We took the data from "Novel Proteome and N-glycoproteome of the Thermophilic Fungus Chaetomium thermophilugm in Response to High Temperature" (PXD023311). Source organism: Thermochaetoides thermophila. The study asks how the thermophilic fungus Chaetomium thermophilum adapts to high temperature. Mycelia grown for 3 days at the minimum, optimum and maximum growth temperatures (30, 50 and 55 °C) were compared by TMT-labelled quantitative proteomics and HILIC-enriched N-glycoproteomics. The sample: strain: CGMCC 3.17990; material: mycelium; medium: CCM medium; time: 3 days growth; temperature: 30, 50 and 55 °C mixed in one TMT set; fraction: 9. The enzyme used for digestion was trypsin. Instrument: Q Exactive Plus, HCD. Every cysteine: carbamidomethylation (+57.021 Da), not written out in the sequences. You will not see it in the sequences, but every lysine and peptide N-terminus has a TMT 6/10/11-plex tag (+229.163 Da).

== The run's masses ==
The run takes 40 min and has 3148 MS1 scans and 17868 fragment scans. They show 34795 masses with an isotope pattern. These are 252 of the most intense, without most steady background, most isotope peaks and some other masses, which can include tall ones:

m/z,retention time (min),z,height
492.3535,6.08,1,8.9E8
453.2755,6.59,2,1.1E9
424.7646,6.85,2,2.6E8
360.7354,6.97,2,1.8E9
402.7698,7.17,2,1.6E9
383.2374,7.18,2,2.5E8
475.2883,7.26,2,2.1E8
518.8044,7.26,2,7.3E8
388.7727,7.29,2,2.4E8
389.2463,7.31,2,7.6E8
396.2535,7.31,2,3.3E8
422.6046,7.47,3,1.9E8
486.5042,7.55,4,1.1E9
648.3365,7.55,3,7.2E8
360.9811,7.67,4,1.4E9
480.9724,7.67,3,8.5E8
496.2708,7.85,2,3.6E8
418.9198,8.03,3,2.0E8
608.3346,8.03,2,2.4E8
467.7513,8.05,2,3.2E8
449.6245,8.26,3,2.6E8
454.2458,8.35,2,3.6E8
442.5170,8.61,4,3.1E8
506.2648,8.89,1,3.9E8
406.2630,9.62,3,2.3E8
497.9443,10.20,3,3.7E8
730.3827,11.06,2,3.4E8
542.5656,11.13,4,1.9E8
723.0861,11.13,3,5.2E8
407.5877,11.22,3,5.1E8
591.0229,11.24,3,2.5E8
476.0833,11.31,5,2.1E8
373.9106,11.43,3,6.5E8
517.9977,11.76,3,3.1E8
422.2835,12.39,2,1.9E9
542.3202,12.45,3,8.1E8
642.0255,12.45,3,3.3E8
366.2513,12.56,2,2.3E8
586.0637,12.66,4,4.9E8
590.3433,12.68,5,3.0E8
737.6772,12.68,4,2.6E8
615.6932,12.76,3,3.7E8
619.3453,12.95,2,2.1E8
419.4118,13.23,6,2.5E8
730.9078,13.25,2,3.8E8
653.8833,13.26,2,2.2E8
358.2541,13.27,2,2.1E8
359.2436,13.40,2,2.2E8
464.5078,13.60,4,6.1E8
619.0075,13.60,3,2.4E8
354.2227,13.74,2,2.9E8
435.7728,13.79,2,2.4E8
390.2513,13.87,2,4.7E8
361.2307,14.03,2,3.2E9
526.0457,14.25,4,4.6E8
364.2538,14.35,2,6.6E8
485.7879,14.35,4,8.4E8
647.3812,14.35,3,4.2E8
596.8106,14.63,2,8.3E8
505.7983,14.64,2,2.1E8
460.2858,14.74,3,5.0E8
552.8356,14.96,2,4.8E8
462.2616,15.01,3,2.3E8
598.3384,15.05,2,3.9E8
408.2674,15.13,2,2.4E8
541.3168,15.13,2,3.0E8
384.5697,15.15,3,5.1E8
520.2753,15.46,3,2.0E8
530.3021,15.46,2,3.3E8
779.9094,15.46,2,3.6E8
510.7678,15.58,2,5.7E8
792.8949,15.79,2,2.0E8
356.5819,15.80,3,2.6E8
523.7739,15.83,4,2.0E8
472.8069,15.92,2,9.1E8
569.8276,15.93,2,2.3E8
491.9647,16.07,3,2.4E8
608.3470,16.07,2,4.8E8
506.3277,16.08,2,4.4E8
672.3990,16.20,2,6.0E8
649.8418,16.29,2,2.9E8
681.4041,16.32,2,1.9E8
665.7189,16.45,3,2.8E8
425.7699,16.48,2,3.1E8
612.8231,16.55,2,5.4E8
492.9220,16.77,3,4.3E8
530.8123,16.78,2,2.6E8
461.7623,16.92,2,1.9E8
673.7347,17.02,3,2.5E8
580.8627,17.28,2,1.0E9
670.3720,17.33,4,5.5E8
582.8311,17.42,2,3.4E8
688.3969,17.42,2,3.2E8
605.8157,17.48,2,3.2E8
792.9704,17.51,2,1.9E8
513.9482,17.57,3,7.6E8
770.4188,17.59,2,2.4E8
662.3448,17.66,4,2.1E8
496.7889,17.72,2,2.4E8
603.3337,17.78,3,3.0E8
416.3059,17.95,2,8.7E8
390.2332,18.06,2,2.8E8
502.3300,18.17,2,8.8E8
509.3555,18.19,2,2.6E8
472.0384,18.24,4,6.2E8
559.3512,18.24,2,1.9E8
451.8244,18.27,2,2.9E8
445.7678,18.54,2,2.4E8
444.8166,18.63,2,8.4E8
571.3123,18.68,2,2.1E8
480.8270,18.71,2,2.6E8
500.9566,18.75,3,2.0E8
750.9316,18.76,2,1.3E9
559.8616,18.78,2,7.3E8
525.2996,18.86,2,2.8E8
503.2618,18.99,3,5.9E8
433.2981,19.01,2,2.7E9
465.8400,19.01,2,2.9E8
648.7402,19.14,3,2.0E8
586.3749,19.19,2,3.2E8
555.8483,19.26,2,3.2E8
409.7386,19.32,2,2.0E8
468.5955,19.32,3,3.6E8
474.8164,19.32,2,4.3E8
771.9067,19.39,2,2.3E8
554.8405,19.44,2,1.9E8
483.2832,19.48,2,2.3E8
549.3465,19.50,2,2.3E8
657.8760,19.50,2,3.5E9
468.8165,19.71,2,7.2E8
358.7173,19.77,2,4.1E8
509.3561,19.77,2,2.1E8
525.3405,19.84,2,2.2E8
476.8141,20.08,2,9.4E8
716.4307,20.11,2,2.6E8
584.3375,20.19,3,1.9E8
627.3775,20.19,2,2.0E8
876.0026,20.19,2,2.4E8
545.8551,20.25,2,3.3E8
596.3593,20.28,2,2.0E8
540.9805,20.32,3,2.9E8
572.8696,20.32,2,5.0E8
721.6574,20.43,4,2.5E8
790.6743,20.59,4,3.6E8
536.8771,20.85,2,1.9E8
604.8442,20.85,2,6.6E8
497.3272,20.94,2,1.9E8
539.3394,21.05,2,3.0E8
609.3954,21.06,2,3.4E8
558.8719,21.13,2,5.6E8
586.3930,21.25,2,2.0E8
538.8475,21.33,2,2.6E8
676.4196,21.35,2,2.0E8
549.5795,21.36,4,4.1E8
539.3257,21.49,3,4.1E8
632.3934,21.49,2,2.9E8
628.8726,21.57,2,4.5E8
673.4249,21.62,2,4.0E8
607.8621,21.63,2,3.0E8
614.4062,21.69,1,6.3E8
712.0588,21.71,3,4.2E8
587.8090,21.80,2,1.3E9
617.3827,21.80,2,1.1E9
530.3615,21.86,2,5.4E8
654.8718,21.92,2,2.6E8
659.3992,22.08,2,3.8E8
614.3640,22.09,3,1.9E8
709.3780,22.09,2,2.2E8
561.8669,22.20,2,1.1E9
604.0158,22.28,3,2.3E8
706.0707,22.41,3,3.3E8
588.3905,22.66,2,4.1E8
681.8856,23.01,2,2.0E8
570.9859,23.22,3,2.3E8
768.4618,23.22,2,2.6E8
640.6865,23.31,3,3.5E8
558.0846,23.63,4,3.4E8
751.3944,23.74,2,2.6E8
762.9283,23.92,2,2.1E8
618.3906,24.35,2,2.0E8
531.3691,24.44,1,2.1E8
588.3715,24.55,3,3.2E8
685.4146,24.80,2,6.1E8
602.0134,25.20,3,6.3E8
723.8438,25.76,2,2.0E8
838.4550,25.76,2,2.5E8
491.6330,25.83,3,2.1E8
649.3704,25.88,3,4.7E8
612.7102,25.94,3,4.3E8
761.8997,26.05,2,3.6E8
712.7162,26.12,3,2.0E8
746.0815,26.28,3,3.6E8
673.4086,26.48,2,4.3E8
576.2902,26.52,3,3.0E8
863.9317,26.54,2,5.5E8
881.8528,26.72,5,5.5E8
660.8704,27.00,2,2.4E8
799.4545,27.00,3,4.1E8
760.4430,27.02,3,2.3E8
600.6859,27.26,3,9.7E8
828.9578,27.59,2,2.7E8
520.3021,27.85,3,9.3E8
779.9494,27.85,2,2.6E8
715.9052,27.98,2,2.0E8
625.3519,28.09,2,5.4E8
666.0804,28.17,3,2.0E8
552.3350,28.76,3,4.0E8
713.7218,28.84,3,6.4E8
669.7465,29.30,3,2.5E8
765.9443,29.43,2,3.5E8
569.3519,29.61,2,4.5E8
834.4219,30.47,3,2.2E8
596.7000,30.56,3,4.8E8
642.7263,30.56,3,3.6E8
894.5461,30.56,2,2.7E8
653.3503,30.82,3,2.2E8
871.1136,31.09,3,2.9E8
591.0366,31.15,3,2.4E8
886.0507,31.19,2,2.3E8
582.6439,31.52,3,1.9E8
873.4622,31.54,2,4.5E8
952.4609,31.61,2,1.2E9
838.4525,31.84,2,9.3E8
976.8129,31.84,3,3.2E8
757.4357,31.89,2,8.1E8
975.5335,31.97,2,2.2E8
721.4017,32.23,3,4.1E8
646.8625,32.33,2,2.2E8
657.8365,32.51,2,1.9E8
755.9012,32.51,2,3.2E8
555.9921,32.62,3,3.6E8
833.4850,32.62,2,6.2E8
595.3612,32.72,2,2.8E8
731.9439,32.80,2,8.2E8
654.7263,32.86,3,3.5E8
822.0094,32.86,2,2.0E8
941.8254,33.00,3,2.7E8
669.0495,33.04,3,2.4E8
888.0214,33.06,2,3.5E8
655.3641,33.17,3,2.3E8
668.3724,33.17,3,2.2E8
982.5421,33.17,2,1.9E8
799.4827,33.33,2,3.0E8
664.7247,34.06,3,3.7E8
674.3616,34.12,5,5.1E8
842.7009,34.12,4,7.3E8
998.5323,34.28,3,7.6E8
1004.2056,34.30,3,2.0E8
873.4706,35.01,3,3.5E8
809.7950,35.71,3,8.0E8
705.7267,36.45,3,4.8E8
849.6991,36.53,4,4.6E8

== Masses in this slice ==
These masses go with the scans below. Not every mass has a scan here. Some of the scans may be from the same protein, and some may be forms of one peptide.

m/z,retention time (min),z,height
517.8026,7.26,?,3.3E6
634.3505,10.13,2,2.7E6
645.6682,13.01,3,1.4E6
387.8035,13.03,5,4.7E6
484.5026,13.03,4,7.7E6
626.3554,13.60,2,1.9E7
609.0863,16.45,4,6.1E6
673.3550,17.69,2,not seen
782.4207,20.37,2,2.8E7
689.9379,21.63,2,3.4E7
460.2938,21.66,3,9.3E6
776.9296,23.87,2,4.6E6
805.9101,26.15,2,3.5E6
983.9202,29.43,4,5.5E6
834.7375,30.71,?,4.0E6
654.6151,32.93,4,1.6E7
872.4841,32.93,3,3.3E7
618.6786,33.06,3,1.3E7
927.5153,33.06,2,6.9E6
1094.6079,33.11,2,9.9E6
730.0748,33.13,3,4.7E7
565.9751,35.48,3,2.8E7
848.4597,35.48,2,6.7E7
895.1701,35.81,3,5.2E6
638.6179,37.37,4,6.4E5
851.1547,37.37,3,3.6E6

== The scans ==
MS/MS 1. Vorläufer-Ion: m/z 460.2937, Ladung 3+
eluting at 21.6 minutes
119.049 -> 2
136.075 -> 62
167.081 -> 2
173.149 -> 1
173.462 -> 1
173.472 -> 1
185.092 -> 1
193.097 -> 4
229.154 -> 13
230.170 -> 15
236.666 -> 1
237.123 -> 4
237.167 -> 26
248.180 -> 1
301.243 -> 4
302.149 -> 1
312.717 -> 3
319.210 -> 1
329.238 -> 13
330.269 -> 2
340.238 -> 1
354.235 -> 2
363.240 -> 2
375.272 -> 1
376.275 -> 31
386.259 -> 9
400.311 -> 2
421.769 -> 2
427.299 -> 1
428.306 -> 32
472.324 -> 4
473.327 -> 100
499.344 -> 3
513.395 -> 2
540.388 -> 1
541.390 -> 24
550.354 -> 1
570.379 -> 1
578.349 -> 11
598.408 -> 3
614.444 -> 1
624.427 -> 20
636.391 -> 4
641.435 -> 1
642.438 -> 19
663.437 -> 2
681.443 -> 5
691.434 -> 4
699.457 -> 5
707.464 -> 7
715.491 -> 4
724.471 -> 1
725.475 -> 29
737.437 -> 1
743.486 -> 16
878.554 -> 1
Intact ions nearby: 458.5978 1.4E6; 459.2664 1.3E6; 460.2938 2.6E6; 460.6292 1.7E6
Ions assigned: 376.275 -> y1, 473.327 -> y2, 237.167 -> y2^2+, 636.391 -> y3, 737.437 -> y4, 329.238 -> b1, 428.306 -> b2, 541.390 -> b3, 642.438 -> b4, 743.486 -> b5, 624.427 -> b4-H2O, 725.475 -> b5-H2O, 301.243 -> a1, 400.311 -> a2, 513.395 -> a3, 614.444 -> a4, 715.491 -> a5, 136.075 -> immonium Y, 230.170 -> intact tag
Peptide call: VVLTTYPK
Assignment confidence: confident, 99%
Could also be: none found
From: Uncharacterized protein (CTHT_0028760, G0S7T6, Chaetomium thermophilum)

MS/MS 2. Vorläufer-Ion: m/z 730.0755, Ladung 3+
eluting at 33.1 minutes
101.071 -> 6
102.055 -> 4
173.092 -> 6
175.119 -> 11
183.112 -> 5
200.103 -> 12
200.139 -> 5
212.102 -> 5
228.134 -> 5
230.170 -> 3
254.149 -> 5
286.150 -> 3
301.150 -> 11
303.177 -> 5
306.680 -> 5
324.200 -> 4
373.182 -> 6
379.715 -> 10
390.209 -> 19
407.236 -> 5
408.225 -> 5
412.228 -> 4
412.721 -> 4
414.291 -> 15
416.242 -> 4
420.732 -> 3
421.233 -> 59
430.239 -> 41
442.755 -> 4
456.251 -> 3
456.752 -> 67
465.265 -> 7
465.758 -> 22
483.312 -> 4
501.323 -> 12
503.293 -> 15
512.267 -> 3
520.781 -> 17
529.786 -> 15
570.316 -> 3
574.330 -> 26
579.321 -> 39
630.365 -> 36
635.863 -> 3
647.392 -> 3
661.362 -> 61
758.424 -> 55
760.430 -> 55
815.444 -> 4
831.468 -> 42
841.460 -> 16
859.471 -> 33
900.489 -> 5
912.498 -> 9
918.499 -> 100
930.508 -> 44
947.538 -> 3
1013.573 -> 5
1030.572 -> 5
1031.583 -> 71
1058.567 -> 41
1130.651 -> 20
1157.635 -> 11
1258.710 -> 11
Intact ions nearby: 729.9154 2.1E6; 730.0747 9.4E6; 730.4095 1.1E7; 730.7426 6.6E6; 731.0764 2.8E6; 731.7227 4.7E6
Ions assigned: 175.119 -> y1, 303.177 -> y2, 390.209 -> y3, 503.293 -> y4, 574.330 -> y5, 661.362 -> y6, 760.430 -> y7, 831.468 -> y8, 918.499 -> y9, 1031.583 -> y10, 1130.651 -> y11, 1258.710 -> y12, 414.291 -> b2, 501.323 -> b3, 630.365 -> b4, 758.424 -> b5, 859.471 -> b6, 930.508 -> b7, 1058.567 -> b8, 1157.635 -> b9, 286.150 -> y2-NH3, 373.182 -> y3-NH3, 407.236 -> y8-H2O^2+, 900.489 -> y9-H2O, 1013.573 -> y10-H2O, 483.312 -> b3-H2O, 841.460 -> b6-H2O, 912.498 -> b7-H2O, 1030.572 -> a8, 173.092 -> internal-TA, 200.103 -> internal-AQ, 200.139 -> internal-QV-CO, 228.134 -> internal-QV, 301.150 -> internal-QTA, 101.071 -> immonium Q, 102.055 -> immonium E, 230.170 -> intact tag
Peptide call: AISEQTAQVLSAVSAISQR
Assignment confidence: confident, 99%
Could also be: none found
From: Uncharacterized protein (CTHT_0028760, G0S7T6, Chaetomium thermophilum)

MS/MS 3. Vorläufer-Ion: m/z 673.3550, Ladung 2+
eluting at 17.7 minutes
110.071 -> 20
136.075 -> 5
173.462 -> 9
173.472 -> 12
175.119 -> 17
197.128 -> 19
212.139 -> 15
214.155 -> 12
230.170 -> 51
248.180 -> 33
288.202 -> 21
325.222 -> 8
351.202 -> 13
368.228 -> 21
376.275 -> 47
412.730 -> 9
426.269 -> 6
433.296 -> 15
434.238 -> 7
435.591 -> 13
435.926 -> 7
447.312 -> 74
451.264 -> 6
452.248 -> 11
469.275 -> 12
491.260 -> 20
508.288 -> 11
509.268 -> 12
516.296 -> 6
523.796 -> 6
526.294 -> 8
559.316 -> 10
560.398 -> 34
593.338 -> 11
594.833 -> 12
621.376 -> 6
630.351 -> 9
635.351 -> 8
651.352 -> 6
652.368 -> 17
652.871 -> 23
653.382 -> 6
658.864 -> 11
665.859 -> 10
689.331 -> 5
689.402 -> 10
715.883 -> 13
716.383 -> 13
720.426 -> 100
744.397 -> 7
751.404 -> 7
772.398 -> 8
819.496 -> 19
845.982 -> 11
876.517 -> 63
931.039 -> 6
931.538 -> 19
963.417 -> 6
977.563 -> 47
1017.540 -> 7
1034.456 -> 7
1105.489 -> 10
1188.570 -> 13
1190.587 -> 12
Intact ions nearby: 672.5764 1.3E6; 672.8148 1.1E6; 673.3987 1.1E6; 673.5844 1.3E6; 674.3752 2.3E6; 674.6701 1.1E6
Ions assigned: 175.119 -> y1, 744.397 -> y6, 230.170 -> intact tag
Peptide call: GWEAQQLER
Assignment confidence: unlikely, 30%
Could also be: none found
From: Uncharacterized protein (CTHT_0029380, G0S850, Chaetomium thermophilum), if the peptide is right

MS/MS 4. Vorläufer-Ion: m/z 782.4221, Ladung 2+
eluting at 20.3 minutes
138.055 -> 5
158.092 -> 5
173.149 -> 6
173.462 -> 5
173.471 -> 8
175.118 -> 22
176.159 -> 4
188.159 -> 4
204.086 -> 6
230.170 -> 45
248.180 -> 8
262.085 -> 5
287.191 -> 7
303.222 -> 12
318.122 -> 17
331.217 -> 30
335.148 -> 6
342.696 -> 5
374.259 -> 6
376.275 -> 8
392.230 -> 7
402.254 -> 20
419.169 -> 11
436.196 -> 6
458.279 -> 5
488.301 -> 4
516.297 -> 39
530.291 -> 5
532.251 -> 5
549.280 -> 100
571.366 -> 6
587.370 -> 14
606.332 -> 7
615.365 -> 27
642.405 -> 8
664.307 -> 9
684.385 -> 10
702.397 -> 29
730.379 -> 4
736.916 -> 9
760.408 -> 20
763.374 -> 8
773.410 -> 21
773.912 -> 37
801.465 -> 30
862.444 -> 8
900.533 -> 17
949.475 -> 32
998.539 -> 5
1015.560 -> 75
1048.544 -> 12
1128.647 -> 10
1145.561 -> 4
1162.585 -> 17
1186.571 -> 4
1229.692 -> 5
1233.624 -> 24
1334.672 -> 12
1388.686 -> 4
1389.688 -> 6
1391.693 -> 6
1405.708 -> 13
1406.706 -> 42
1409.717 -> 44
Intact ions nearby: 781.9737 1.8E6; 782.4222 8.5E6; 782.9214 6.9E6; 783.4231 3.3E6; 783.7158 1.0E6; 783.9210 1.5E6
Ions assigned: nothing assigned
Peptide call: no confident match

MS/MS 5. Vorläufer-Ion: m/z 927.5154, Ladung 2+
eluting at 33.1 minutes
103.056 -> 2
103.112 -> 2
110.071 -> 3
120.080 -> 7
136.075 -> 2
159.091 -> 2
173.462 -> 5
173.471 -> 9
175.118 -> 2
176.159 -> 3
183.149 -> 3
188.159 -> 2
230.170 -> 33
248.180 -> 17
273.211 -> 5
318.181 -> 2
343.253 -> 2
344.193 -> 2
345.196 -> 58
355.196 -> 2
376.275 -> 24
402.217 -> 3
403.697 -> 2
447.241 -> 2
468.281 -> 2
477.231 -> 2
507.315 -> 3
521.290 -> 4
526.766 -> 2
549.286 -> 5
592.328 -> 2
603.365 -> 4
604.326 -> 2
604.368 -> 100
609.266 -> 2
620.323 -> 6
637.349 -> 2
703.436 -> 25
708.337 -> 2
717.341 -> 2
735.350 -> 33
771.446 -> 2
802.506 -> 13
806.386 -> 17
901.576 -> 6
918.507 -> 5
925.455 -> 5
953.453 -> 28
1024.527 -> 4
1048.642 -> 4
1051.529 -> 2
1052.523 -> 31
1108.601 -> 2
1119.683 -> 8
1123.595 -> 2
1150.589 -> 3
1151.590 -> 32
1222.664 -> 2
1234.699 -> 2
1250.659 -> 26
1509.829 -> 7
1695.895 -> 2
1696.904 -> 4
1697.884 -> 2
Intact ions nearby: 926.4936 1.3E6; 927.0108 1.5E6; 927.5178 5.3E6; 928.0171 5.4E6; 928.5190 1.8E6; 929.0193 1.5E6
Ions assigned: 376.275 -> y1, 507.315 -> y2, 604.368 -> y3, 703.436 -> y4, 802.506 -> y5, 901.576 -> y6, 1048.642 -> y7, 1119.683 -> y8, 1234.699 -> y9, 1509.829 -> y12, 345.196 -> b1, 402.217 -> b2, 549.286 -> b3, 620.323 -> b4, 735.350 -> b5, 806.386 -> b6, 953.453 -> b7, 1052.523 -> b8, 1151.590 -> b9, 1250.659 -> b10, 717.341 -> b5-H2O, 521.290 -> a3, 592.328 -> a4, 925.455 -> a7, 1024.527 -> a8, 1123.595 -> a9, 1222.664 -> a10, 918.507 -> precursor-H2O^2+, 318.181 -> internal-AFV, 120.080 -> immonium F, 230.170 -> intact tag
Peptide call: N[+0.9840]GFADAFVVVPMK
Assignment confidence: confident, 99%
Could also be: none found
From: Dehydrogenase-like protein (CTHT_0011480, G0S0W5, Chaetomium thermophilum)

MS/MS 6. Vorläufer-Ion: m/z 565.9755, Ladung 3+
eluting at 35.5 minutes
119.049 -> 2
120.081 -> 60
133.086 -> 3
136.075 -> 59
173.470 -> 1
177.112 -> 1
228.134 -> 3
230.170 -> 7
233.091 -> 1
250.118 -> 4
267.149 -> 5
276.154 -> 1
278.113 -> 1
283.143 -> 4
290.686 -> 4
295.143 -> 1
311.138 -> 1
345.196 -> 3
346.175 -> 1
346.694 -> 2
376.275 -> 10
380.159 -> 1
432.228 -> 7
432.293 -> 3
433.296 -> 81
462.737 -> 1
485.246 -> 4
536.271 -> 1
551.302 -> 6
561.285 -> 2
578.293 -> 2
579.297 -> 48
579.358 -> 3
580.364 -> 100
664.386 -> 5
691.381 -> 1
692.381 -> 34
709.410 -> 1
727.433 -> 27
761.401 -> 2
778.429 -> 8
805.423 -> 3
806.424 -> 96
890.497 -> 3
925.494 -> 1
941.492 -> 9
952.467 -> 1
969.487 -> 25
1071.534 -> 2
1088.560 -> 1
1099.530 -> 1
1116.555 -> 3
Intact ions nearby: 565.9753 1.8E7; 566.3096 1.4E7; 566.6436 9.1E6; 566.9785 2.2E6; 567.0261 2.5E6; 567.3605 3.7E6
Ions assigned: 376.275 -> y1, 433.296 -> y2, 580.364 -> y3, 290.686 -> y3^2+, 727.433 -> y4, 890.497 -> y5, 345.196 -> b1, 432.228 -> b2, 579.297 -> b3, 692.381 -> b4, 806.424 -> b5, 969.487 -> b6, 1116.555 -> b7, 561.285 -> b3-H2O, 952.467 -> b6-NH3, 1099.530 -> b7-NH3, 551.302 -> a3, 664.386 -> a4, 778.429 -> a5, 941.492 -> a6, 1088.560 -> a7, 228.134 -> internal-LN, 250.118 -> internal-NY-CO, 267.149 -> internal-FF-CO, 278.113 -> internal-NY, 283.143 -> internal-YF-CO, 295.143 -> internal-FF, 311.138 -> internal-YF, 120.081 -> immonium F, 136.075 -> immonium Y, 230.170 -> intact tag
Peptide call: DSFLNYFFGK
Assignment confidence: confident, 99%
Could also be: none found
From: dynamin GTPase (CTHT_0059440, G0SER5, Chaetomium thermophilum)

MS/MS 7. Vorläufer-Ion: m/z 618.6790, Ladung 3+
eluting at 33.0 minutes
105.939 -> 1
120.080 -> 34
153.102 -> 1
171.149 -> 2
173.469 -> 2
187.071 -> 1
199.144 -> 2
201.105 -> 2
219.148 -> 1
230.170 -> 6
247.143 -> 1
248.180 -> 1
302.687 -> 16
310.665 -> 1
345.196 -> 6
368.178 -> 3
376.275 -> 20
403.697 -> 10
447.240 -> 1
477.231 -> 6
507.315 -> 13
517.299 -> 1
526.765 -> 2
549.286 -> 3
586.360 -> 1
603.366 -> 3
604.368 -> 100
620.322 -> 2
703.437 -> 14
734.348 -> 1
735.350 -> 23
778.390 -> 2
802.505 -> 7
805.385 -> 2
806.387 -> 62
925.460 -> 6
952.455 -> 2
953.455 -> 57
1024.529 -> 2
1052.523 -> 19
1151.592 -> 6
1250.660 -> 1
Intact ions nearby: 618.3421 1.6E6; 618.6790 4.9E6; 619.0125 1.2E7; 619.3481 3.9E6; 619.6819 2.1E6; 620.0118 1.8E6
The same neutral mass as scan 5, in a different charge state and at about the same time. Recurring here: that scan's b8, b9, b10, y1, y2, y3, y4 and y5.
Ions assigned: 376.275 -> y1, 507.315 -> y2, 604.368 -> y3, 302.687 -> y3^2+, 703.437 -> y4, 802.505 -> y5, 345.196 -> b1, 549.286 -> b3, 620.322 -> b4, 735.350 -> b5, 806.387 -> b6, 953.455 -> b7, 1052.523 -> b8, 1151.592 -> b9, 1250.660 -> b10, 586.360 -> y3-H2O, 778.390 -> a6, 925.460 -> a7, 1024.529 -> a8, 171.149 -> internal-VV-CO, 187.071 -> internal-AD, 199.144 -> internal-VV, 219.148 -> internal-FV-CO, 247.143 -> internal-FV, 120.080 -> immonium F, 230.170 -> intact tag
Peptide call: N[+0.9840]GFADAFVVVPMK
Assignment confidence: confident, 99%
Could also be: none found
From: Dehydrogenase-like protein (CTHT_0011480, G0S0W5, Chaetomium thermophilum)

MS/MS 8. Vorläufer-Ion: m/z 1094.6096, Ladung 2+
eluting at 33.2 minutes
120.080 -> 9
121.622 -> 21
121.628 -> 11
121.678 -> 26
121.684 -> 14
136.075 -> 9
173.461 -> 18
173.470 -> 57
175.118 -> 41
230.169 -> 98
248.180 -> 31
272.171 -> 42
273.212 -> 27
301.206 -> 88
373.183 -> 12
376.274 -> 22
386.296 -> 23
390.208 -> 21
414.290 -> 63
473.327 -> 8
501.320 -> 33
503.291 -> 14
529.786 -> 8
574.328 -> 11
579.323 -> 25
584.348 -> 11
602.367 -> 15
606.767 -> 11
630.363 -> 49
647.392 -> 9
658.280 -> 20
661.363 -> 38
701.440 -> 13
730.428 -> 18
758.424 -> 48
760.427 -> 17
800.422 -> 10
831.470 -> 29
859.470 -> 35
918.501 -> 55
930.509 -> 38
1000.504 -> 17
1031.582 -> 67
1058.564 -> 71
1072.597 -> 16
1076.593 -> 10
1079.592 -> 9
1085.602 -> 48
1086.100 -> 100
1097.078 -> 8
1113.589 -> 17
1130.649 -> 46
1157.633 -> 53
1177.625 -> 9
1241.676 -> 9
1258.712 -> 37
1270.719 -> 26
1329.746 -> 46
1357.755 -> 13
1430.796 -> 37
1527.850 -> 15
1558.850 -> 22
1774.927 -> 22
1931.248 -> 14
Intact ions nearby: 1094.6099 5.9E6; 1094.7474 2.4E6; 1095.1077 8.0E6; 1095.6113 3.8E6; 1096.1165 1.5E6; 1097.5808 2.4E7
The same neutral mass as scan 2, in a different charge state and at about the same time. The peaks in common include that scan's y5, y6, y7, y8, y9, y10, y11 and y12.
Ions assigned: 175.118 -> y1, 390.208 -> y3, 503.291 -> y4, 574.328 -> y5, 661.363 -> y6, 760.427 -> y7, 831.470 -> y8, 918.501 -> y9, 1031.582 -> y10, 1130.649 -> y11, 1258.712 -> y12, 1329.746 -> y13, 1430.796 -> y14, 1558.850 -> y15, 1774.927 -> y17, 301.206 -> b1, 414.290 -> b2, 501.320 -> b3, 630.363 -> b4, 758.424 -> b5, 859.470 -> b6, 930.509 -> b7, 1058.564 -> b8, 1157.633 -> b9, 1270.719 -> b10, 1357.755 -> b11, 1527.850 -> b13, 373.183 -> y3-NH3, 1241.676 -> y12-NH3, 273.212 -> a1, 386.296 -> a2, 473.327 -> a3, 602.367 -> a4, 730.428 -> a5, 1085.602 -> precursor-H2O^2+, 1086.100 -> precursor-NH3^2+, 230.169 -> intact tag
Peptide call: AISEQTAQVLSAVSAISQR
Assignment confidence: confident, 99%
Could also be: none found
From: Uncharacterized protein (CTHT_0028760, G0S7T6, Chaetomium thermophilum)

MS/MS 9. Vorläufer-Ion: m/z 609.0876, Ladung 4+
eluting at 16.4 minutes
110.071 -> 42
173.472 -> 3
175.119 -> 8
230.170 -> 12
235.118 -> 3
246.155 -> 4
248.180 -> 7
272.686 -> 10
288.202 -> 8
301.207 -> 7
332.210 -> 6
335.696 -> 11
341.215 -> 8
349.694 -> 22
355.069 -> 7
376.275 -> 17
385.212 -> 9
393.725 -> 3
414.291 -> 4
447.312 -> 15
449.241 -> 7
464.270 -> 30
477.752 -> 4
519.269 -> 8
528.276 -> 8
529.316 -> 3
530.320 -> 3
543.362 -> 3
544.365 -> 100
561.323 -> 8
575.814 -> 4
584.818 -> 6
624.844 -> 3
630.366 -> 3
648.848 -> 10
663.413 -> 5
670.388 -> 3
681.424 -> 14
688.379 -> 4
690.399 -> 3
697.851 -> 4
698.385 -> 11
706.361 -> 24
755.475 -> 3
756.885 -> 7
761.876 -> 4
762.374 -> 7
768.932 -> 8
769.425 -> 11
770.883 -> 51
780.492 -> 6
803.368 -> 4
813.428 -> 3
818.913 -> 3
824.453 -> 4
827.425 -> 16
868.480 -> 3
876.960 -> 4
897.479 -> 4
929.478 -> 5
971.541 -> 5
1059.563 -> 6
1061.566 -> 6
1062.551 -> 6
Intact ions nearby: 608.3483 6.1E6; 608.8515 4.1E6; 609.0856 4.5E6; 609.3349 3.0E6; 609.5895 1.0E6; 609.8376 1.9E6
Ions assigned: 376.275 -> y1, 447.312 -> y2, 544.365 -> y3, 272.686 -> y3^2+, 681.424 -> y4, 341.215 -> y4^2+, 780.492 -> y5, 768.932 -> y12^2+, 868.480 -> y14^2+, 301.207 -> b1, 464.270 -> b2, 561.323 -> b3, 698.385 -> b4, 349.694 -> b4^2+, 769.425 -> b5, 385.212 -> b5^2+, 897.479 -> b6, 449.241 -> b6^2+, 477.752 -> b7^2+, 528.276 -> b8^2+, 584.818 -> b9^2+, 648.848 -> b10^2+, 706.361 -> b11^2+, 770.883 -> b12^2+, 827.425 -> b13^2+, 876.960 -> b14^2+, 663.413 -> y4-H2O, 624.844 -> y9-NH3^2+, 824.453 -> y13-NH3^2+, 519.269 -> b8-H2O^2+, 575.814 -> b9-H2O^2+, 697.851 -> b11-NH3^2+, 761.876 -> b12-H2O^2+, 762.374 -> b12-NH3^2+, 818.913 -> b13-NH3^2+, 670.388 -> a4, 235.118 -> internal-PH, 110.071 -> immonium H, 230.170 -> intact tag
Peptide call: AYPHAQGTLQDEIVHPAK
Assignment confidence: confident, 99%
Could also be: none found
From: Dehydrogenase-like protein (CTHT_0011480, G0S0W5, Chaetomium thermophilum)

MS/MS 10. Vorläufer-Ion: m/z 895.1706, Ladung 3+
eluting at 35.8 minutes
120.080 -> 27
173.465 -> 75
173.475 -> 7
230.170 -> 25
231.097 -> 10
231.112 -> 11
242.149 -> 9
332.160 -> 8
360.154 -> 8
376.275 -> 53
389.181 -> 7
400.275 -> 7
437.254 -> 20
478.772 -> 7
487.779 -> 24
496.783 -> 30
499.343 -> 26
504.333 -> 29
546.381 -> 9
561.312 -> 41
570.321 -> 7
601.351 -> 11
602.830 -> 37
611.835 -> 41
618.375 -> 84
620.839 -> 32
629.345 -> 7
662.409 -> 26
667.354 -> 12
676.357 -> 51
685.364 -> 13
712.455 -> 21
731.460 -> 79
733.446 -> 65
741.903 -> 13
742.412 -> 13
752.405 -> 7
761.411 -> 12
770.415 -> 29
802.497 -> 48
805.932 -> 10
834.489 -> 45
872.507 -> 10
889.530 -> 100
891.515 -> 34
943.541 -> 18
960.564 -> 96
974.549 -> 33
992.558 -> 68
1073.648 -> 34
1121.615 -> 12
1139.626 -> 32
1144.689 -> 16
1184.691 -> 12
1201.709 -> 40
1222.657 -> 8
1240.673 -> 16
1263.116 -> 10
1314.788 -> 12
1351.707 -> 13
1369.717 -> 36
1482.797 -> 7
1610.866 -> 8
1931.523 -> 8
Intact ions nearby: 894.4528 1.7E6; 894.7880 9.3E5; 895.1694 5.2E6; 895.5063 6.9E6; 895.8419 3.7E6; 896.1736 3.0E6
Ions assigned: 376.275 -> y1, 504.333 -> y2, 618.375 -> y3, 731.460 -> y4, 802.497 -> y5, 889.530 -> y6, 960.564 -> y7, 1073.648 -> y8, 1144.689 -> y9, 1201.709 -> y10, 601.351 -> y10^2+, 1314.788 -> y11, 400.275 -> b2, 499.343 -> b3, 662.409 -> b4, 733.446 -> b5, 834.489 -> b6, 891.515 -> b7, 992.558 -> b8, 1139.626 -> b9, 1240.673 -> b10, 1369.717 -> b11, 1482.797 -> b12, 1610.866 -> b14, 872.507 -> y6-NH3, 943.541 -> y7-NH3, 1184.691 -> y10-NH3, 974.549 -> b8-H2O, 1121.615 -> b9-H2O, 1222.657 -> b10-H2O, 1351.707 -> b11-H2O, 231.097 -> internal-TE, 242.149 -> internal-IGA, 120.080 -> immonium F, 230.170 -> intact tag
Peptide call: GIVYATGTFTEIGAIASALNQK
Assignment confidence: confident, 99%
Could also be: none found
From: P-type Na(+) transporter (CTHT_0049790, G0SBC9, Chaetomium thermophilum)

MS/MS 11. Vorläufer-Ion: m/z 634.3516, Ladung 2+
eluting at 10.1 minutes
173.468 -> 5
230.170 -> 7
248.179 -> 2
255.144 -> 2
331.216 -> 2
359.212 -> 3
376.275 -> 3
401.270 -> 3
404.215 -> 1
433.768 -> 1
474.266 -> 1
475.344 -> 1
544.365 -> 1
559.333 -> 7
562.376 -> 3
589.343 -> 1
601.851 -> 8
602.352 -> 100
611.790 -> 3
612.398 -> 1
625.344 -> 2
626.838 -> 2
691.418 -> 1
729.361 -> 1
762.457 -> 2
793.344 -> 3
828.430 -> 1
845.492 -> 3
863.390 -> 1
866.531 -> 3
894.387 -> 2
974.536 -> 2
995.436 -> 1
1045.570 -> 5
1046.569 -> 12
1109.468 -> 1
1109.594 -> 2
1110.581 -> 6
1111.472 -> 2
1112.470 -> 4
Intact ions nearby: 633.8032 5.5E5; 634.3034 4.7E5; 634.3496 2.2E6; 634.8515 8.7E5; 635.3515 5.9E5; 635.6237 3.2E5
Ions assigned: 376.275 -> y1, 475.344 -> y2, 562.376 -> y3, 691.418 -> y4, 762.457 -> y5, 359.212 -> b1, 544.365 -> y3-H2O, 845.492 -> y6-CH4SO, 729.361 -> b5-CH4SO, 828.430 -> b6-CH4SO, 331.216 -> a1, 602.352 -> precursor-CH4SO^2+, 625.344 -> precursor-H2O^2+, 230.170 -> intact tag
Peptide call: EM[+15.9949]AESVK
Assignment confidence: probable, 90%
Could also be: none found
From: Dehydrogenase-like protein (CTHT_0011480, G0S0W5, Chaetomium thermophilum)

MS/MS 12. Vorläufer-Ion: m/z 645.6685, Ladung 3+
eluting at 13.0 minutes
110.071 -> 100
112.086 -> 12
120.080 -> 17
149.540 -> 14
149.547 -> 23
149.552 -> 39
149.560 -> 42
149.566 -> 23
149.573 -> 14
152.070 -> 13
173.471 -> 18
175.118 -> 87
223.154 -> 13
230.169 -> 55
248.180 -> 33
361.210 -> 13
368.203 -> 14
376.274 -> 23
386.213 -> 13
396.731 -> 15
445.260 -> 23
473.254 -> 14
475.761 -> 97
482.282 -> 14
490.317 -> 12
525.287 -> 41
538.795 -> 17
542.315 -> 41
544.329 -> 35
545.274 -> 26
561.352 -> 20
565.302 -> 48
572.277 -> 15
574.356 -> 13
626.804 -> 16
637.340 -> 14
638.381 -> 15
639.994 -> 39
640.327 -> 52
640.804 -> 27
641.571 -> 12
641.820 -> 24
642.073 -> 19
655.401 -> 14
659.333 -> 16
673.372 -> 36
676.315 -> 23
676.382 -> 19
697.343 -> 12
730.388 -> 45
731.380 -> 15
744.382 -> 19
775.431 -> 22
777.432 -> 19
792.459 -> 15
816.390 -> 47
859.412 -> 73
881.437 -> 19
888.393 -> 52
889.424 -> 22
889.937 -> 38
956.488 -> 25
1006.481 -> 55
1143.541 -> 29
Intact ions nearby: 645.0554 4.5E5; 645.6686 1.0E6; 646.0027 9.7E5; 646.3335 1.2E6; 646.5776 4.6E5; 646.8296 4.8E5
Ions assigned: 175.118 -> y1, 445.260 -> y3, 542.315 -> y4, 655.401 -> y5, 792.459 -> y6, 396.731 -> y6^2+, 538.795 -> y8^2+, 473.254 -> b2, 659.333 -> b3, 859.412 -> b5, 1006.481 -> b6, 1143.541 -> b7, 572.277 -> b7^2+, 640.804 -> b8^2+, 697.343 -> b9^2+, 525.287 -> y4-NH3, 775.431 -> y6-NH3, 639.994 -> precursor-NH3^3+, 368.203 -> internal-PNR, 110.071 -> immonium H, 112.086 -> immonium R-NH3, 120.080 -> immonium F, 230.169 -> intact tag, 640.327 -> precursor-NH3^3+ iso1
Peptide call: NEWAEFHHIPNRR
Assignment confidence: confident, 99%
Could also be: none found
From: dynamin GTPase (CTHT_0059440, G0SER5, Chaetomium thermophilum)

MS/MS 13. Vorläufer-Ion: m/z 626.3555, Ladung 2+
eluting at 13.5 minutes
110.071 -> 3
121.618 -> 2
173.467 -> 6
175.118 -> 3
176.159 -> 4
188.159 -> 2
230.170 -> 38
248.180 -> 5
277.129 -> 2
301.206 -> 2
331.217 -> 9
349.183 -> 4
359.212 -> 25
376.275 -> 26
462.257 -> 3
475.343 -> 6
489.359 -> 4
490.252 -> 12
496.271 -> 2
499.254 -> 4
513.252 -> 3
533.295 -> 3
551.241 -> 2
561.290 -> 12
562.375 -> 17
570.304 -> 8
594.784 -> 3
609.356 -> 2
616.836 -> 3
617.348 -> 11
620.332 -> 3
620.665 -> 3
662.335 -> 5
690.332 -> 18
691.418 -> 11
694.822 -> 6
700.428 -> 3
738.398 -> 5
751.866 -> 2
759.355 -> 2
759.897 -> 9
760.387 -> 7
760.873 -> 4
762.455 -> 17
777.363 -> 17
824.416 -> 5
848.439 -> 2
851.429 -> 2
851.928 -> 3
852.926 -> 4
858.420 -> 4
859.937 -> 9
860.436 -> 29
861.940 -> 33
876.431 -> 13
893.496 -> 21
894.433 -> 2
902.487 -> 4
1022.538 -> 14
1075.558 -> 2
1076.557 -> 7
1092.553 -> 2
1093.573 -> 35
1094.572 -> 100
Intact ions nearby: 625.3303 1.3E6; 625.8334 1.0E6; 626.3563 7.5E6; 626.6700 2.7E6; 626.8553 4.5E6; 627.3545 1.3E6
Relative to scan 11, the neutral mass is about 15.99 Da lighter. Recurring here: scan 11's b1, y1, y2, y3, y4 and y5.
Ions assigned: 376.275 -> y1, 475.343 -> y2, 562.375 -> y3, 691.418 -> y4, 762.455 -> y5, 893.496 -> y6, 359.212 -> b1, 490.252 -> b2, 561.290 -> b3, 690.332 -> b4, 777.363 -> b5, 876.431 -> b6, 759.355 -> b5-H2O, 858.420 -> b6-H2O, 331.217 -> a1, 462.257 -> a2, 533.295 -> a3, 662.335 -> a4, 848.439 -> a6, 617.348 -> precursor-H2O^2+, 230.170 -> intact tag
Peptide call: EMAESVK
Assignment confidence: confident, 99%
Could also be: none found
From: Dehydrogenase-like protein (CTHT_0011480, G0S0W5, Chaetomium thermophilum)

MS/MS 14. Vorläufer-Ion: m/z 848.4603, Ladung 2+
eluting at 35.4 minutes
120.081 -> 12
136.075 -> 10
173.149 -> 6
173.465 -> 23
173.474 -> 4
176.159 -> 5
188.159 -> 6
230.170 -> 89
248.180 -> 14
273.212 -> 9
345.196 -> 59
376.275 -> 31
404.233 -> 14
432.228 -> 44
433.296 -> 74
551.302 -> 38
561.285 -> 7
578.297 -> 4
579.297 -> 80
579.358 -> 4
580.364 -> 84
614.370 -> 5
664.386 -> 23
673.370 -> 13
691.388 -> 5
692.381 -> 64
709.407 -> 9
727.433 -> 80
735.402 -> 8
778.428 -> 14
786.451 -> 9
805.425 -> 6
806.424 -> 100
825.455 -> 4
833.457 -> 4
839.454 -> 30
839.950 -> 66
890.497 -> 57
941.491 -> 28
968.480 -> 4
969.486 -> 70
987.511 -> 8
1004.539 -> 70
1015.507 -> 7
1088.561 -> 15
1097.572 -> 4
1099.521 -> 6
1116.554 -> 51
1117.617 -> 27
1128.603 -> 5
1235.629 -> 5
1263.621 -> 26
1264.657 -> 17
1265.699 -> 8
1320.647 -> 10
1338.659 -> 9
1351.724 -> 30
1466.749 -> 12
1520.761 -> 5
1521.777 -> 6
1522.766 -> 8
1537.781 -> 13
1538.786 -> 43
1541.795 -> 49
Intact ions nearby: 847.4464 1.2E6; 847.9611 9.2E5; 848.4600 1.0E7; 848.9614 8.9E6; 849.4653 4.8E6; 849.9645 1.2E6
The same neutral mass as scan 6, in a different charge state and at about the same time. Recurring here: scan 6's b5, b6, b7, y1, y2, y3, y4 and y5.
Ions assigned: 376.275 -> y1, 433.296 -> y2, 580.364 -> y3, 727.433 -> y4, 890.497 -> y5, 1004.539 -> y6, 1117.617 -> y7, 1351.724 -> y9, 345.196 -> b1, 432.228 -> b2, 579.297 -> b3, 692.381 -> b4, 806.424 -> b5, 969.486 -> b6, 1116.554 -> b7, 1263.621 -> b8, 1320.647 -> b9, 987.511 -> y6-NH3, 561.285 -> b3-H2O, 1099.521 -> b7-NH3, 404.233 -> a2, 551.302 -> a3, 664.386 -> a4, 778.428 -> a5, 941.491 -> a6, 1088.561 -> a7, 1235.629 -> a8, 839.454 -> precursor-H2O^2+, 839.950 -> precursor-NH3^2+, 120.081 -> immonium F, 136.075 -> immonium Y, 230.170 -> intact tag
Peptide call: DSFLNYFFGK
Assignment confidence: confident, 99%
Could also be: none found
From: dynamin GTPase (CTHT_0059440, G0SER5, Chaetomium thermophilum)

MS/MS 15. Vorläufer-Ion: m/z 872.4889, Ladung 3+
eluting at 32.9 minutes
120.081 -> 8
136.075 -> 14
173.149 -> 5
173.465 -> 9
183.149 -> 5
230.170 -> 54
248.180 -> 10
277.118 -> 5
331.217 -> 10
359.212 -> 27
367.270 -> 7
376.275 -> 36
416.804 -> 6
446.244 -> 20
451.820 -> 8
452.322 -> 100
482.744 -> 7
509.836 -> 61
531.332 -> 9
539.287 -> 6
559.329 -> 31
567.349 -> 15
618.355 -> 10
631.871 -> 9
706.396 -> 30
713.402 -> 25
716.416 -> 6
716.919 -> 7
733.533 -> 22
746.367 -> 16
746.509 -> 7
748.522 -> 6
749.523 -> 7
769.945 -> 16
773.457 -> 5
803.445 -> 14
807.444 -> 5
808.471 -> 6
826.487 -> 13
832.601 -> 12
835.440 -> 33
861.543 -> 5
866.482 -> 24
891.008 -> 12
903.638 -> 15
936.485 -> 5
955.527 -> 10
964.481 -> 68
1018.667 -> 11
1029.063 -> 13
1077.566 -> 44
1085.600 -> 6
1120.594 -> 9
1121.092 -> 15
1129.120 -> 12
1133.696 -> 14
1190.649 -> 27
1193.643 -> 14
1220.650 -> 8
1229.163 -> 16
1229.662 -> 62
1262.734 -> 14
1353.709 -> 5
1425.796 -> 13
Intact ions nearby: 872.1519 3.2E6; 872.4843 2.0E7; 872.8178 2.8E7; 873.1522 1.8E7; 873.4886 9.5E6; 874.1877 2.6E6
Ions assigned: 376.275 -> y1, 733.533 -> y2, 367.270 -> y2^2+, 832.601 -> y3, 416.804 -> y3^2+, 903.638 -> y4, 452.322 -> y4^2+, 1018.667 -> y5, 509.836 -> y5^2+, 1133.696 -> y6, 567.349 -> y6^2+, 1262.734 -> y7, 631.871 -> y7^2+, 1425.796 -> y8, 713.402 -> y8^2+, 769.945 -> y9^2+, 826.487 -> y10^2+, 891.008 -> y11^2+, 955.527 -> y12^2+, 1029.063 -> y13^2+, 1085.600 -> y14^2+, 1129.120 -> y15^2+, 359.212 -> b1, 446.244 -> b2, 559.329 -> b3, 706.396 -> b4, 835.440 -> b5, 964.481 -> b6, 1077.566 -> b7, 1190.649 -> b8, 1353.709 -> b9, 1120.594 -> b15^2+, 331.217 -> a1, 531.332 -> a3, 807.444 -> a5, 936.485 -> a6, 866.482 -> precursor-H2O^3+, 277.118 -> internal-FE, 120.081 -> immonium F, 136.075 -> immonium Y, 230.170 -> intact tag, 1121.092 -> b15^2+ iso1
Peptide call: ESLFEELLYEDDAVKK
Assignment confidence: probable, 90%
Could also be: none found
From: dynamin GTPase (CTHT_0059440, G0SER5, Chaetomium thermophilum)

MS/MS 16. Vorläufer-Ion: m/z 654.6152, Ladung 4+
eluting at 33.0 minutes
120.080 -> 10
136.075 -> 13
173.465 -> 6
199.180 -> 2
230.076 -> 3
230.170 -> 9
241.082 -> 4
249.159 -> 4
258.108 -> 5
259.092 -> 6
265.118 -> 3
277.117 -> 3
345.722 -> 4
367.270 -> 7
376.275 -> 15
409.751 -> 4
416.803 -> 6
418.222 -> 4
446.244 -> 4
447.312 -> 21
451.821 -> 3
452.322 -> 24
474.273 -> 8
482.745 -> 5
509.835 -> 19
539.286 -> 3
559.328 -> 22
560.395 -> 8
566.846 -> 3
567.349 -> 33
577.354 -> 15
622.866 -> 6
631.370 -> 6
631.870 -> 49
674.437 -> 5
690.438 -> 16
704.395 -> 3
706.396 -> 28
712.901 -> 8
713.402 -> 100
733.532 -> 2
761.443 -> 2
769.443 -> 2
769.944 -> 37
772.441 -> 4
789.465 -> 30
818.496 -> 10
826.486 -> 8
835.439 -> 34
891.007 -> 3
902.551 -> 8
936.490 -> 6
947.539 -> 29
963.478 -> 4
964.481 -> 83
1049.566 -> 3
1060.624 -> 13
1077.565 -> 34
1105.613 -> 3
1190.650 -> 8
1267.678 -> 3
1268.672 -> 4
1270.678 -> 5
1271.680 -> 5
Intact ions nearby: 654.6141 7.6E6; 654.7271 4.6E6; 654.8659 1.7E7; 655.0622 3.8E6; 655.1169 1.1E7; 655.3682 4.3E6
Same neutral mass as scan 15, in a different charge state and at about the same time. Shared peaks include that scan's y4^2+, y5^2+, y6^2+, y7^2+, y8^2+, y9^2+, y10^2+ and y11^2+.
Ions assigned: 376.275 -> y1, 733.532 -> y2, 367.270 -> y2^2+, 416.803 -> y3^2+, 452.322 -> y4^2+, 509.835 -> y5^2+, 567.349 -> y6^2+, 631.870 -> y7^2+, 713.402 -> y8^2+, 769.944 -> y9^2+, 826.486 -> y10^2+, 891.007 -> y11^2+, 446.244 -> b2, 559.328 -> b3, 706.396 -> b4, 835.439 -> b5, 964.481 -> b6, 1077.565 -> b7, 1190.650 -> b8, 622.866 -> y7-H2O^2+, 704.395 -> y8-H2O^2+, 936.490 -> a6, 1049.566 -> a7, 241.082 -> internal-EE-H2O, 259.092 -> internal-EE, 277.117 -> internal-FE, 120.080 -> immonium F, 136.075 -> immonium Y, 230.170 -> intact tag
Peptide call: ESLFEELLYEDDAVKK
Assignment confidence: confident, 99%
Could also be: none found
From: dynamin GTPase (CTHT_0059440, G0SER5, Chaetomium thermophilum)

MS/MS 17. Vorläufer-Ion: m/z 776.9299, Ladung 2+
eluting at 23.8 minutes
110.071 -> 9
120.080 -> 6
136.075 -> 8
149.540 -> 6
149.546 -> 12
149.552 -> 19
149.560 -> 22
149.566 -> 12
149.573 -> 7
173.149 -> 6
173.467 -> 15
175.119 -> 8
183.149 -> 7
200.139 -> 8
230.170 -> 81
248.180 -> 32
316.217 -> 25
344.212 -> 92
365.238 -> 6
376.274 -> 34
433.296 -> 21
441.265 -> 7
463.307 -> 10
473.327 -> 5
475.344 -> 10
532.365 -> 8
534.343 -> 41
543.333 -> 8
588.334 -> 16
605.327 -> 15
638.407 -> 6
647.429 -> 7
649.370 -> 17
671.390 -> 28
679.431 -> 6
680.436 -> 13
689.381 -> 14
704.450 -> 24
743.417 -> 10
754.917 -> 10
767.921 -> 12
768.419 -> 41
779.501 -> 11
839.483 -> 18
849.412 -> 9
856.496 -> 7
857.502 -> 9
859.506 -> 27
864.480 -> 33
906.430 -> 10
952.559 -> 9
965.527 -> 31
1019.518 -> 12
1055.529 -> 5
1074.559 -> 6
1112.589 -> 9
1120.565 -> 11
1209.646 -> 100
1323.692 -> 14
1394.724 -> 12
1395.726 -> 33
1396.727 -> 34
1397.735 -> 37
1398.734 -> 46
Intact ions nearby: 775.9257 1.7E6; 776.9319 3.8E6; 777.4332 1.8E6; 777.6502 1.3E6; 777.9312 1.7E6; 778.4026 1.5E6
Ions assigned: 376.274 -> y1, 433.296 -> y2, 534.343 -> y3, 647.429 -> y4, 704.450 -> y5, 864.480 -> y6, 965.527 -> y7, 1112.589 -> y8, 1209.646 -> y9, 605.327 -> y9^2+, 344.212 -> b1, 441.265 -> b2, 588.334 -> b3, 689.381 -> b4, 849.412 -> b5, 906.430 -> b6, 1019.518 -> b7, 1120.565 -> b8, 316.217 -> a1, 767.921 -> precursor-H2O^2+, 768.419 -> precursor-NH3^2+, 120.080 -> immonium F, 230.170 -> intact tag
Peptide call: NPFTCGLTGK
Assignment confidence: confident, 99%
Could also be: none found
From: Phenylacetyl-CoA ligase-like protein (CTHT_0008210, G0RZZ9, Chaetomium thermophilum)

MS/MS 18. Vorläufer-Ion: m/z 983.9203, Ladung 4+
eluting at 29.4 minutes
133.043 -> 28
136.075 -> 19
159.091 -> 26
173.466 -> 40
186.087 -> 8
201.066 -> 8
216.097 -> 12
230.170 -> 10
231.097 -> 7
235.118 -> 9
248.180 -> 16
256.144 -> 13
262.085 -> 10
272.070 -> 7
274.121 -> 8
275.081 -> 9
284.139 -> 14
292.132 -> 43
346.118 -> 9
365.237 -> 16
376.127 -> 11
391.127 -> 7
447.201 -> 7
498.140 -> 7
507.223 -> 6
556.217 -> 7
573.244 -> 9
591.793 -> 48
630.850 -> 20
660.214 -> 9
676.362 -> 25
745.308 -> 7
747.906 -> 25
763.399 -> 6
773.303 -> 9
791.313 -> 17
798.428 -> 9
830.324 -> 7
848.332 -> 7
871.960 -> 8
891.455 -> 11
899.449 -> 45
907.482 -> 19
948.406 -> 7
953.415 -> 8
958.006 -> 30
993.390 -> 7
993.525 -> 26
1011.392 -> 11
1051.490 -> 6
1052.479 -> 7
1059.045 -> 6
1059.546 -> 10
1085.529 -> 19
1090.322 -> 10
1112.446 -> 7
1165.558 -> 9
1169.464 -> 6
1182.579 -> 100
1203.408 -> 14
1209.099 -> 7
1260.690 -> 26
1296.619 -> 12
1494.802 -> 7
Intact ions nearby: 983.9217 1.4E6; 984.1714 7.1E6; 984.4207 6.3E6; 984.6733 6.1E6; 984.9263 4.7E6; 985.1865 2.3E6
Ions assigned: nothing assigned
Peptide call: unidentified

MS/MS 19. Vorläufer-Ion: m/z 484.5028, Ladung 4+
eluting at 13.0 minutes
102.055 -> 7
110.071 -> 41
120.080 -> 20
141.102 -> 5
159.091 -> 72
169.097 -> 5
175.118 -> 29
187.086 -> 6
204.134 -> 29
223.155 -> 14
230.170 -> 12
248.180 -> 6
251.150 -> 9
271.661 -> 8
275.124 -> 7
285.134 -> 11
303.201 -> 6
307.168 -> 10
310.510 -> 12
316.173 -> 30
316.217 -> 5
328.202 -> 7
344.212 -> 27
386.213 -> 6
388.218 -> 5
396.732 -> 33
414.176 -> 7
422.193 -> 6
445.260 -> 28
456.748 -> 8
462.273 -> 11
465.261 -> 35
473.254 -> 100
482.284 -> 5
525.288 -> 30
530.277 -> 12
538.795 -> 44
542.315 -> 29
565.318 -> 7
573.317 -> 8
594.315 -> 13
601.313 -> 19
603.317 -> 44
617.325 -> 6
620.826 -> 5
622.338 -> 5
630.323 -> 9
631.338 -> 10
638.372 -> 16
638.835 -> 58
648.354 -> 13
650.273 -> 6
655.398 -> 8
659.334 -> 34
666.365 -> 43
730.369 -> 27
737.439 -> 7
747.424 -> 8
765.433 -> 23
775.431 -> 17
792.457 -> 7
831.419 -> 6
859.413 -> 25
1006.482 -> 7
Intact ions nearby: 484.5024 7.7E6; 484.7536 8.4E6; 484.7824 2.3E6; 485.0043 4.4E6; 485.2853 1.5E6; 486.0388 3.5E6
Same neutral mass as scan 12, in a different charge state and at about the same time. Shared peaks include scan 12's b6, y1, y3, y4, y5, y6, y6^2+ and y8^2+.
Ions assigned: 175.118 -> y1, 445.260 -> y3, 542.315 -> y4, 271.661 -> y4^2+, 655.398 -> y5, 328.202 -> y5^2+, 792.457 -> y6, 396.732 -> y6^2+, 465.261 -> y7^2+, 310.510 -> y7^3+, 538.795 -> y8^2+, 603.317 -> y9^2+, 638.835 -> y10^2+, 344.212 -> b1, 473.254 -> b2, 659.334 -> b3, 730.369 -> b4, 859.413 -> b5, 1006.482 -> b6, 525.288 -> y4-NH3, 638.372 -> y5-NH3, 775.431 -> y6-NH3, 388.218 -> y6-NH3^2+, 456.748 -> y7-NH3^2+, 530.277 -> y8-NH3^2+, 594.315 -> y9-H2O^2+, 630.323 -> y10-NH3^2+, 316.217 -> a1, 631.338 -> a3, 831.419 -> a5, 223.155 -> internal-HI-CO, 251.150 -> internal-HI, 275.124 -> internal-HH, 285.134 -> internal-FH, 414.176 -> internal-EFH, 422.193 -> internal-FHH, 102.055 -> immonium E, 110.071 -> immonium H, 120.080 -> immonium F, 159.091 -> immonium W, 230.170 -> intact tag
Peptide call: NEWAEFHHIPNRR
Assignment confidence: confident, 99%
Could also be: none found
From: dynamin GTPase (CTHT_0059440, G0SER5, Chaetomium thermophilum)

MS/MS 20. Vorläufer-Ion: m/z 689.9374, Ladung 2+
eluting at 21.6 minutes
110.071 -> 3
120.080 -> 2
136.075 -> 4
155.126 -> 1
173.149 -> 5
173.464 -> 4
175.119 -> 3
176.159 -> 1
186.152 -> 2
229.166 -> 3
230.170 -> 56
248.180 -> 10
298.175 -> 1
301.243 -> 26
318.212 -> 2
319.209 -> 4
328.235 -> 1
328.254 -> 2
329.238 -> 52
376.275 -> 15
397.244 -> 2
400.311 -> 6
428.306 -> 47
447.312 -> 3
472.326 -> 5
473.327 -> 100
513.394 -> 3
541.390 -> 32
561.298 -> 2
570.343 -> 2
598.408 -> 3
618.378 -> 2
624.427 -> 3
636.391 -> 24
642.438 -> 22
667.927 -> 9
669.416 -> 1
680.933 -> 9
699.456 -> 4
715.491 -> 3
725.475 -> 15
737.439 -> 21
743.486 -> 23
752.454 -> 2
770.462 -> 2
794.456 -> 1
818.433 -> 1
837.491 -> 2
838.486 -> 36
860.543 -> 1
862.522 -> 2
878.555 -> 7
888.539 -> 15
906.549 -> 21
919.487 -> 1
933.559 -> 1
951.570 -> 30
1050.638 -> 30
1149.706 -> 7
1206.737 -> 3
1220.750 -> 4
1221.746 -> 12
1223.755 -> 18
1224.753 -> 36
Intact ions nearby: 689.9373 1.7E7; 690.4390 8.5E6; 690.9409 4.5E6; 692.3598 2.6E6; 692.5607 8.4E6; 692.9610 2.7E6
Same neutral mass as scan 1, in a different charge state and at about the same time. Recurring here: that scan's b2, b3, b4, b5, y1, y2, y3 and y4.
Ions assigned: 376.275 -> y1, 473.327 -> y2, 636.391 -> y3, 737.439 -> y4, 838.486 -> y5, 951.570 -> y6, 1050.638 -> y7, 329.238 -> b1, 428.306 -> b2, 541.390 -> b3, 642.438 -> b4, 743.486 -> b5, 906.549 -> b6, 618.378 -> y3-H2O, 933.559 -> y6-H2O, 624.427 -> b4-H2O, 725.475 -> b5-H2O, 888.539 -> b6-H2O, 301.243 -> a1, 400.311 -> a2, 513.394 -> a3, 715.491 -> a5, 878.555 -> a6, 680.933 -> precursor-H2O^2+, 136.075 -> immonium Y, 230.170 -> intact tag
Peptide call: VVLTTYPK
Assignment confidence: confident, 99%
Could also be: none found
From: Uncharacterized protein (CTHT_0028760, G0S7T6, Chaetomium thermophilum)

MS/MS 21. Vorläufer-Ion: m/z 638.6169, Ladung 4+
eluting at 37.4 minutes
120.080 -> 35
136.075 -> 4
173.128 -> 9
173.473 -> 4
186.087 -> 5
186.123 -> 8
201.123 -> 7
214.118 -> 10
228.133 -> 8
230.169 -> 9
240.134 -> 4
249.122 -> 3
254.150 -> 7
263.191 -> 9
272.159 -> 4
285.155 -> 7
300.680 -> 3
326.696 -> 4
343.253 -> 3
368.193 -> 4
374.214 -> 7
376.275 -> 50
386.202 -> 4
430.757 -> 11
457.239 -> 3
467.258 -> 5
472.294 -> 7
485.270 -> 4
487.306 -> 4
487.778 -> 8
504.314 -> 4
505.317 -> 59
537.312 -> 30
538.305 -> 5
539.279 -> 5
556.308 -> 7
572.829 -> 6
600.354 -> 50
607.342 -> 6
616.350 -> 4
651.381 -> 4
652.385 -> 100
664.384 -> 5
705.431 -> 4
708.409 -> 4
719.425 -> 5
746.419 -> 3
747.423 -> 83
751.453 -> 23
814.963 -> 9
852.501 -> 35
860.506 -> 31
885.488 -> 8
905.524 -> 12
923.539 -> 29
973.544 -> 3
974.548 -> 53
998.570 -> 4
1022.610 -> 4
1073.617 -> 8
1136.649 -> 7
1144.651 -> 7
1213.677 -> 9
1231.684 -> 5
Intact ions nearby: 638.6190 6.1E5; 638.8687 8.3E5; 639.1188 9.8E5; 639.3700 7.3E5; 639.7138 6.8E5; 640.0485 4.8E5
Ions assigned: 376.275 -> y1, 505.317 -> y2, 652.385 -> y3, 326.696 -> y3^2+, 751.453 -> y4, 852.501 -> y5, 923.539 -> y6, 1022.610 -> y7, 1136.649 -> y8, 343.253 -> b1, 472.294 -> b2, 600.354 -> b3, 747.423 -> b4, 860.506 -> b5, 974.548 -> b6, 1073.617 -> b7, 1144.651 -> b8, 1231.684 -> b9, 487.306 -> y2-H2O, 905.524 -> y6-H2O, 1213.677 -> b9-H2O, 719.425 -> a4, 173.128 -> internal-SL-CO, 186.087 -> internal-AN, 186.123 -> internal-NV-CO, 201.123 -> internal-SL, 214.118 -> internal-NV, 228.133 -> internal-LN, 254.150 -> internal-ASL-H2O, 272.159 -> internal-ASL, 285.155 -> internal-NVA, 386.202 -> internal-SLAN, 120.080 -> immonium F, 230.169 -> intact tag
Peptide call: LEQFLNVASLANVATVFEK
Assignment confidence: confident, 99%
Could also be: none found
From: P-type Na(+) transporter (CTHT_0049790, G0SBC9, Chaetomium thermophilum)

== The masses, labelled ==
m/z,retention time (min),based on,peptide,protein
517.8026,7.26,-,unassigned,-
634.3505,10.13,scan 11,EM[+15.9949]AESVK,Dehydrogenase-like protein (G0S0W5)
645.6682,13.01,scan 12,NEWAEFHHIPNRR,dynamin GTPase (G0SER5)
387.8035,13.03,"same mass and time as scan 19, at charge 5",NEWAEFHHIPNRR,dynamin GTPase (G0SER5)
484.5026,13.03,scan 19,NEWAEFHHIPNRR,dynamin GTPase (G0SER5)
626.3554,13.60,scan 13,EMAESVK,Dehydrogenase-like protein (G0S0W5)
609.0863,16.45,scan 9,AYPHAQGTLQDEIVHPAK,Dehydrogenase-like protein (G0S0W5)
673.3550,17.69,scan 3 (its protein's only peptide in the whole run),GWEAQQLER (only a guess),"Uncharacterized protein (G0S850), if the peptide is right (rests on one peptide)"
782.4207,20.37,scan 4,unassigned,-
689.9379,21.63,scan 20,VVLTTYPK,Uncharacterized protein (G0S7T6)
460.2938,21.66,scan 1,VVLTTYPK,Uncharacterized protein (G0S7T6)
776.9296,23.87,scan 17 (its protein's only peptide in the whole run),NPFTCGLTGK,Phenylacetyl-CoA ligase-like protein (G0RZZ9) (rests on one peptide)
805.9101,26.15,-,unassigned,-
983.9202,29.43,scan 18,unassigned,-
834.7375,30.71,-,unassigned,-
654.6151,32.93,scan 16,ESLFEELLYEDDAVKK,dynamin GTPase (G0SER5)
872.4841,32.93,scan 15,ESLFEELLYEDDAVKK,dynamin GTPase (G0SER5)
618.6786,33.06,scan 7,N[+0.9840]GFADAFVVVPMK,Dehydrogenase-like protein (G0S0W5)
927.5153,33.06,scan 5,N[+0.9840]GFADAFVVVPMK,Dehydrogenase-like protein (G0S0W5)
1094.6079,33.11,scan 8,AISEQTAQVLSAVSAISQR,Uncharacterized protein (G0S7T6)
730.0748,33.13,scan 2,AISEQTAQVLSAVSAISQR,Uncharacterized protein (G0S7T6)
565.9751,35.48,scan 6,DSFLNYFFGK,dynamin GTPase (G0SER5)
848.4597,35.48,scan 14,DSFLNYFFGK,dynamin GTPase (G0SER5)
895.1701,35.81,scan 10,GIVYATGTFTEIGAIASALNQK,P-type Na(+) transporter (G0SBC9)
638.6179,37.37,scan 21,LEQFLNVASLANVATVFEK,P-type Na(+) transporter (G0SBC9)
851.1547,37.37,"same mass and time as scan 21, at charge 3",LEQFLNVASLANVATVFEK,P-type Na(+) transporter (G0SBC9)

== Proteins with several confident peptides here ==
- Scans 1, 2, 8 and 20: 2 peptides of Uncharacterized protein (CTHT_0028760, G0S7T6, Chaetomium thermophilum). These scans cover residues 14-32 and 100-107 of its 500 residues.
- Scans 5, 7, 9, 11 and 13: 3 peptides of Dehydrogenase-like protein (CTHT_0011480, G0S0W5, Chaetomium thermophilum). These scans cover residues 9-26, 105-117 and 131-137 of its 222 residues.
- Scans 6, 12, 14, 15, 16 and 19: 3 peptides of dynamin GTPase (CTHT_0059440, G0SER5, Chaetomium thermophilum). These scans cover residues 97-109, 612-621 and 750-765 of its 788 residues.
- Scans 10 and 21: 2 peptides of P-type Na(+) transporter (CTHT_0049790, G0SBC9, Chaetomium thermophilum). These scans cover residues 230-251 and 466-484 of its 1100 residues.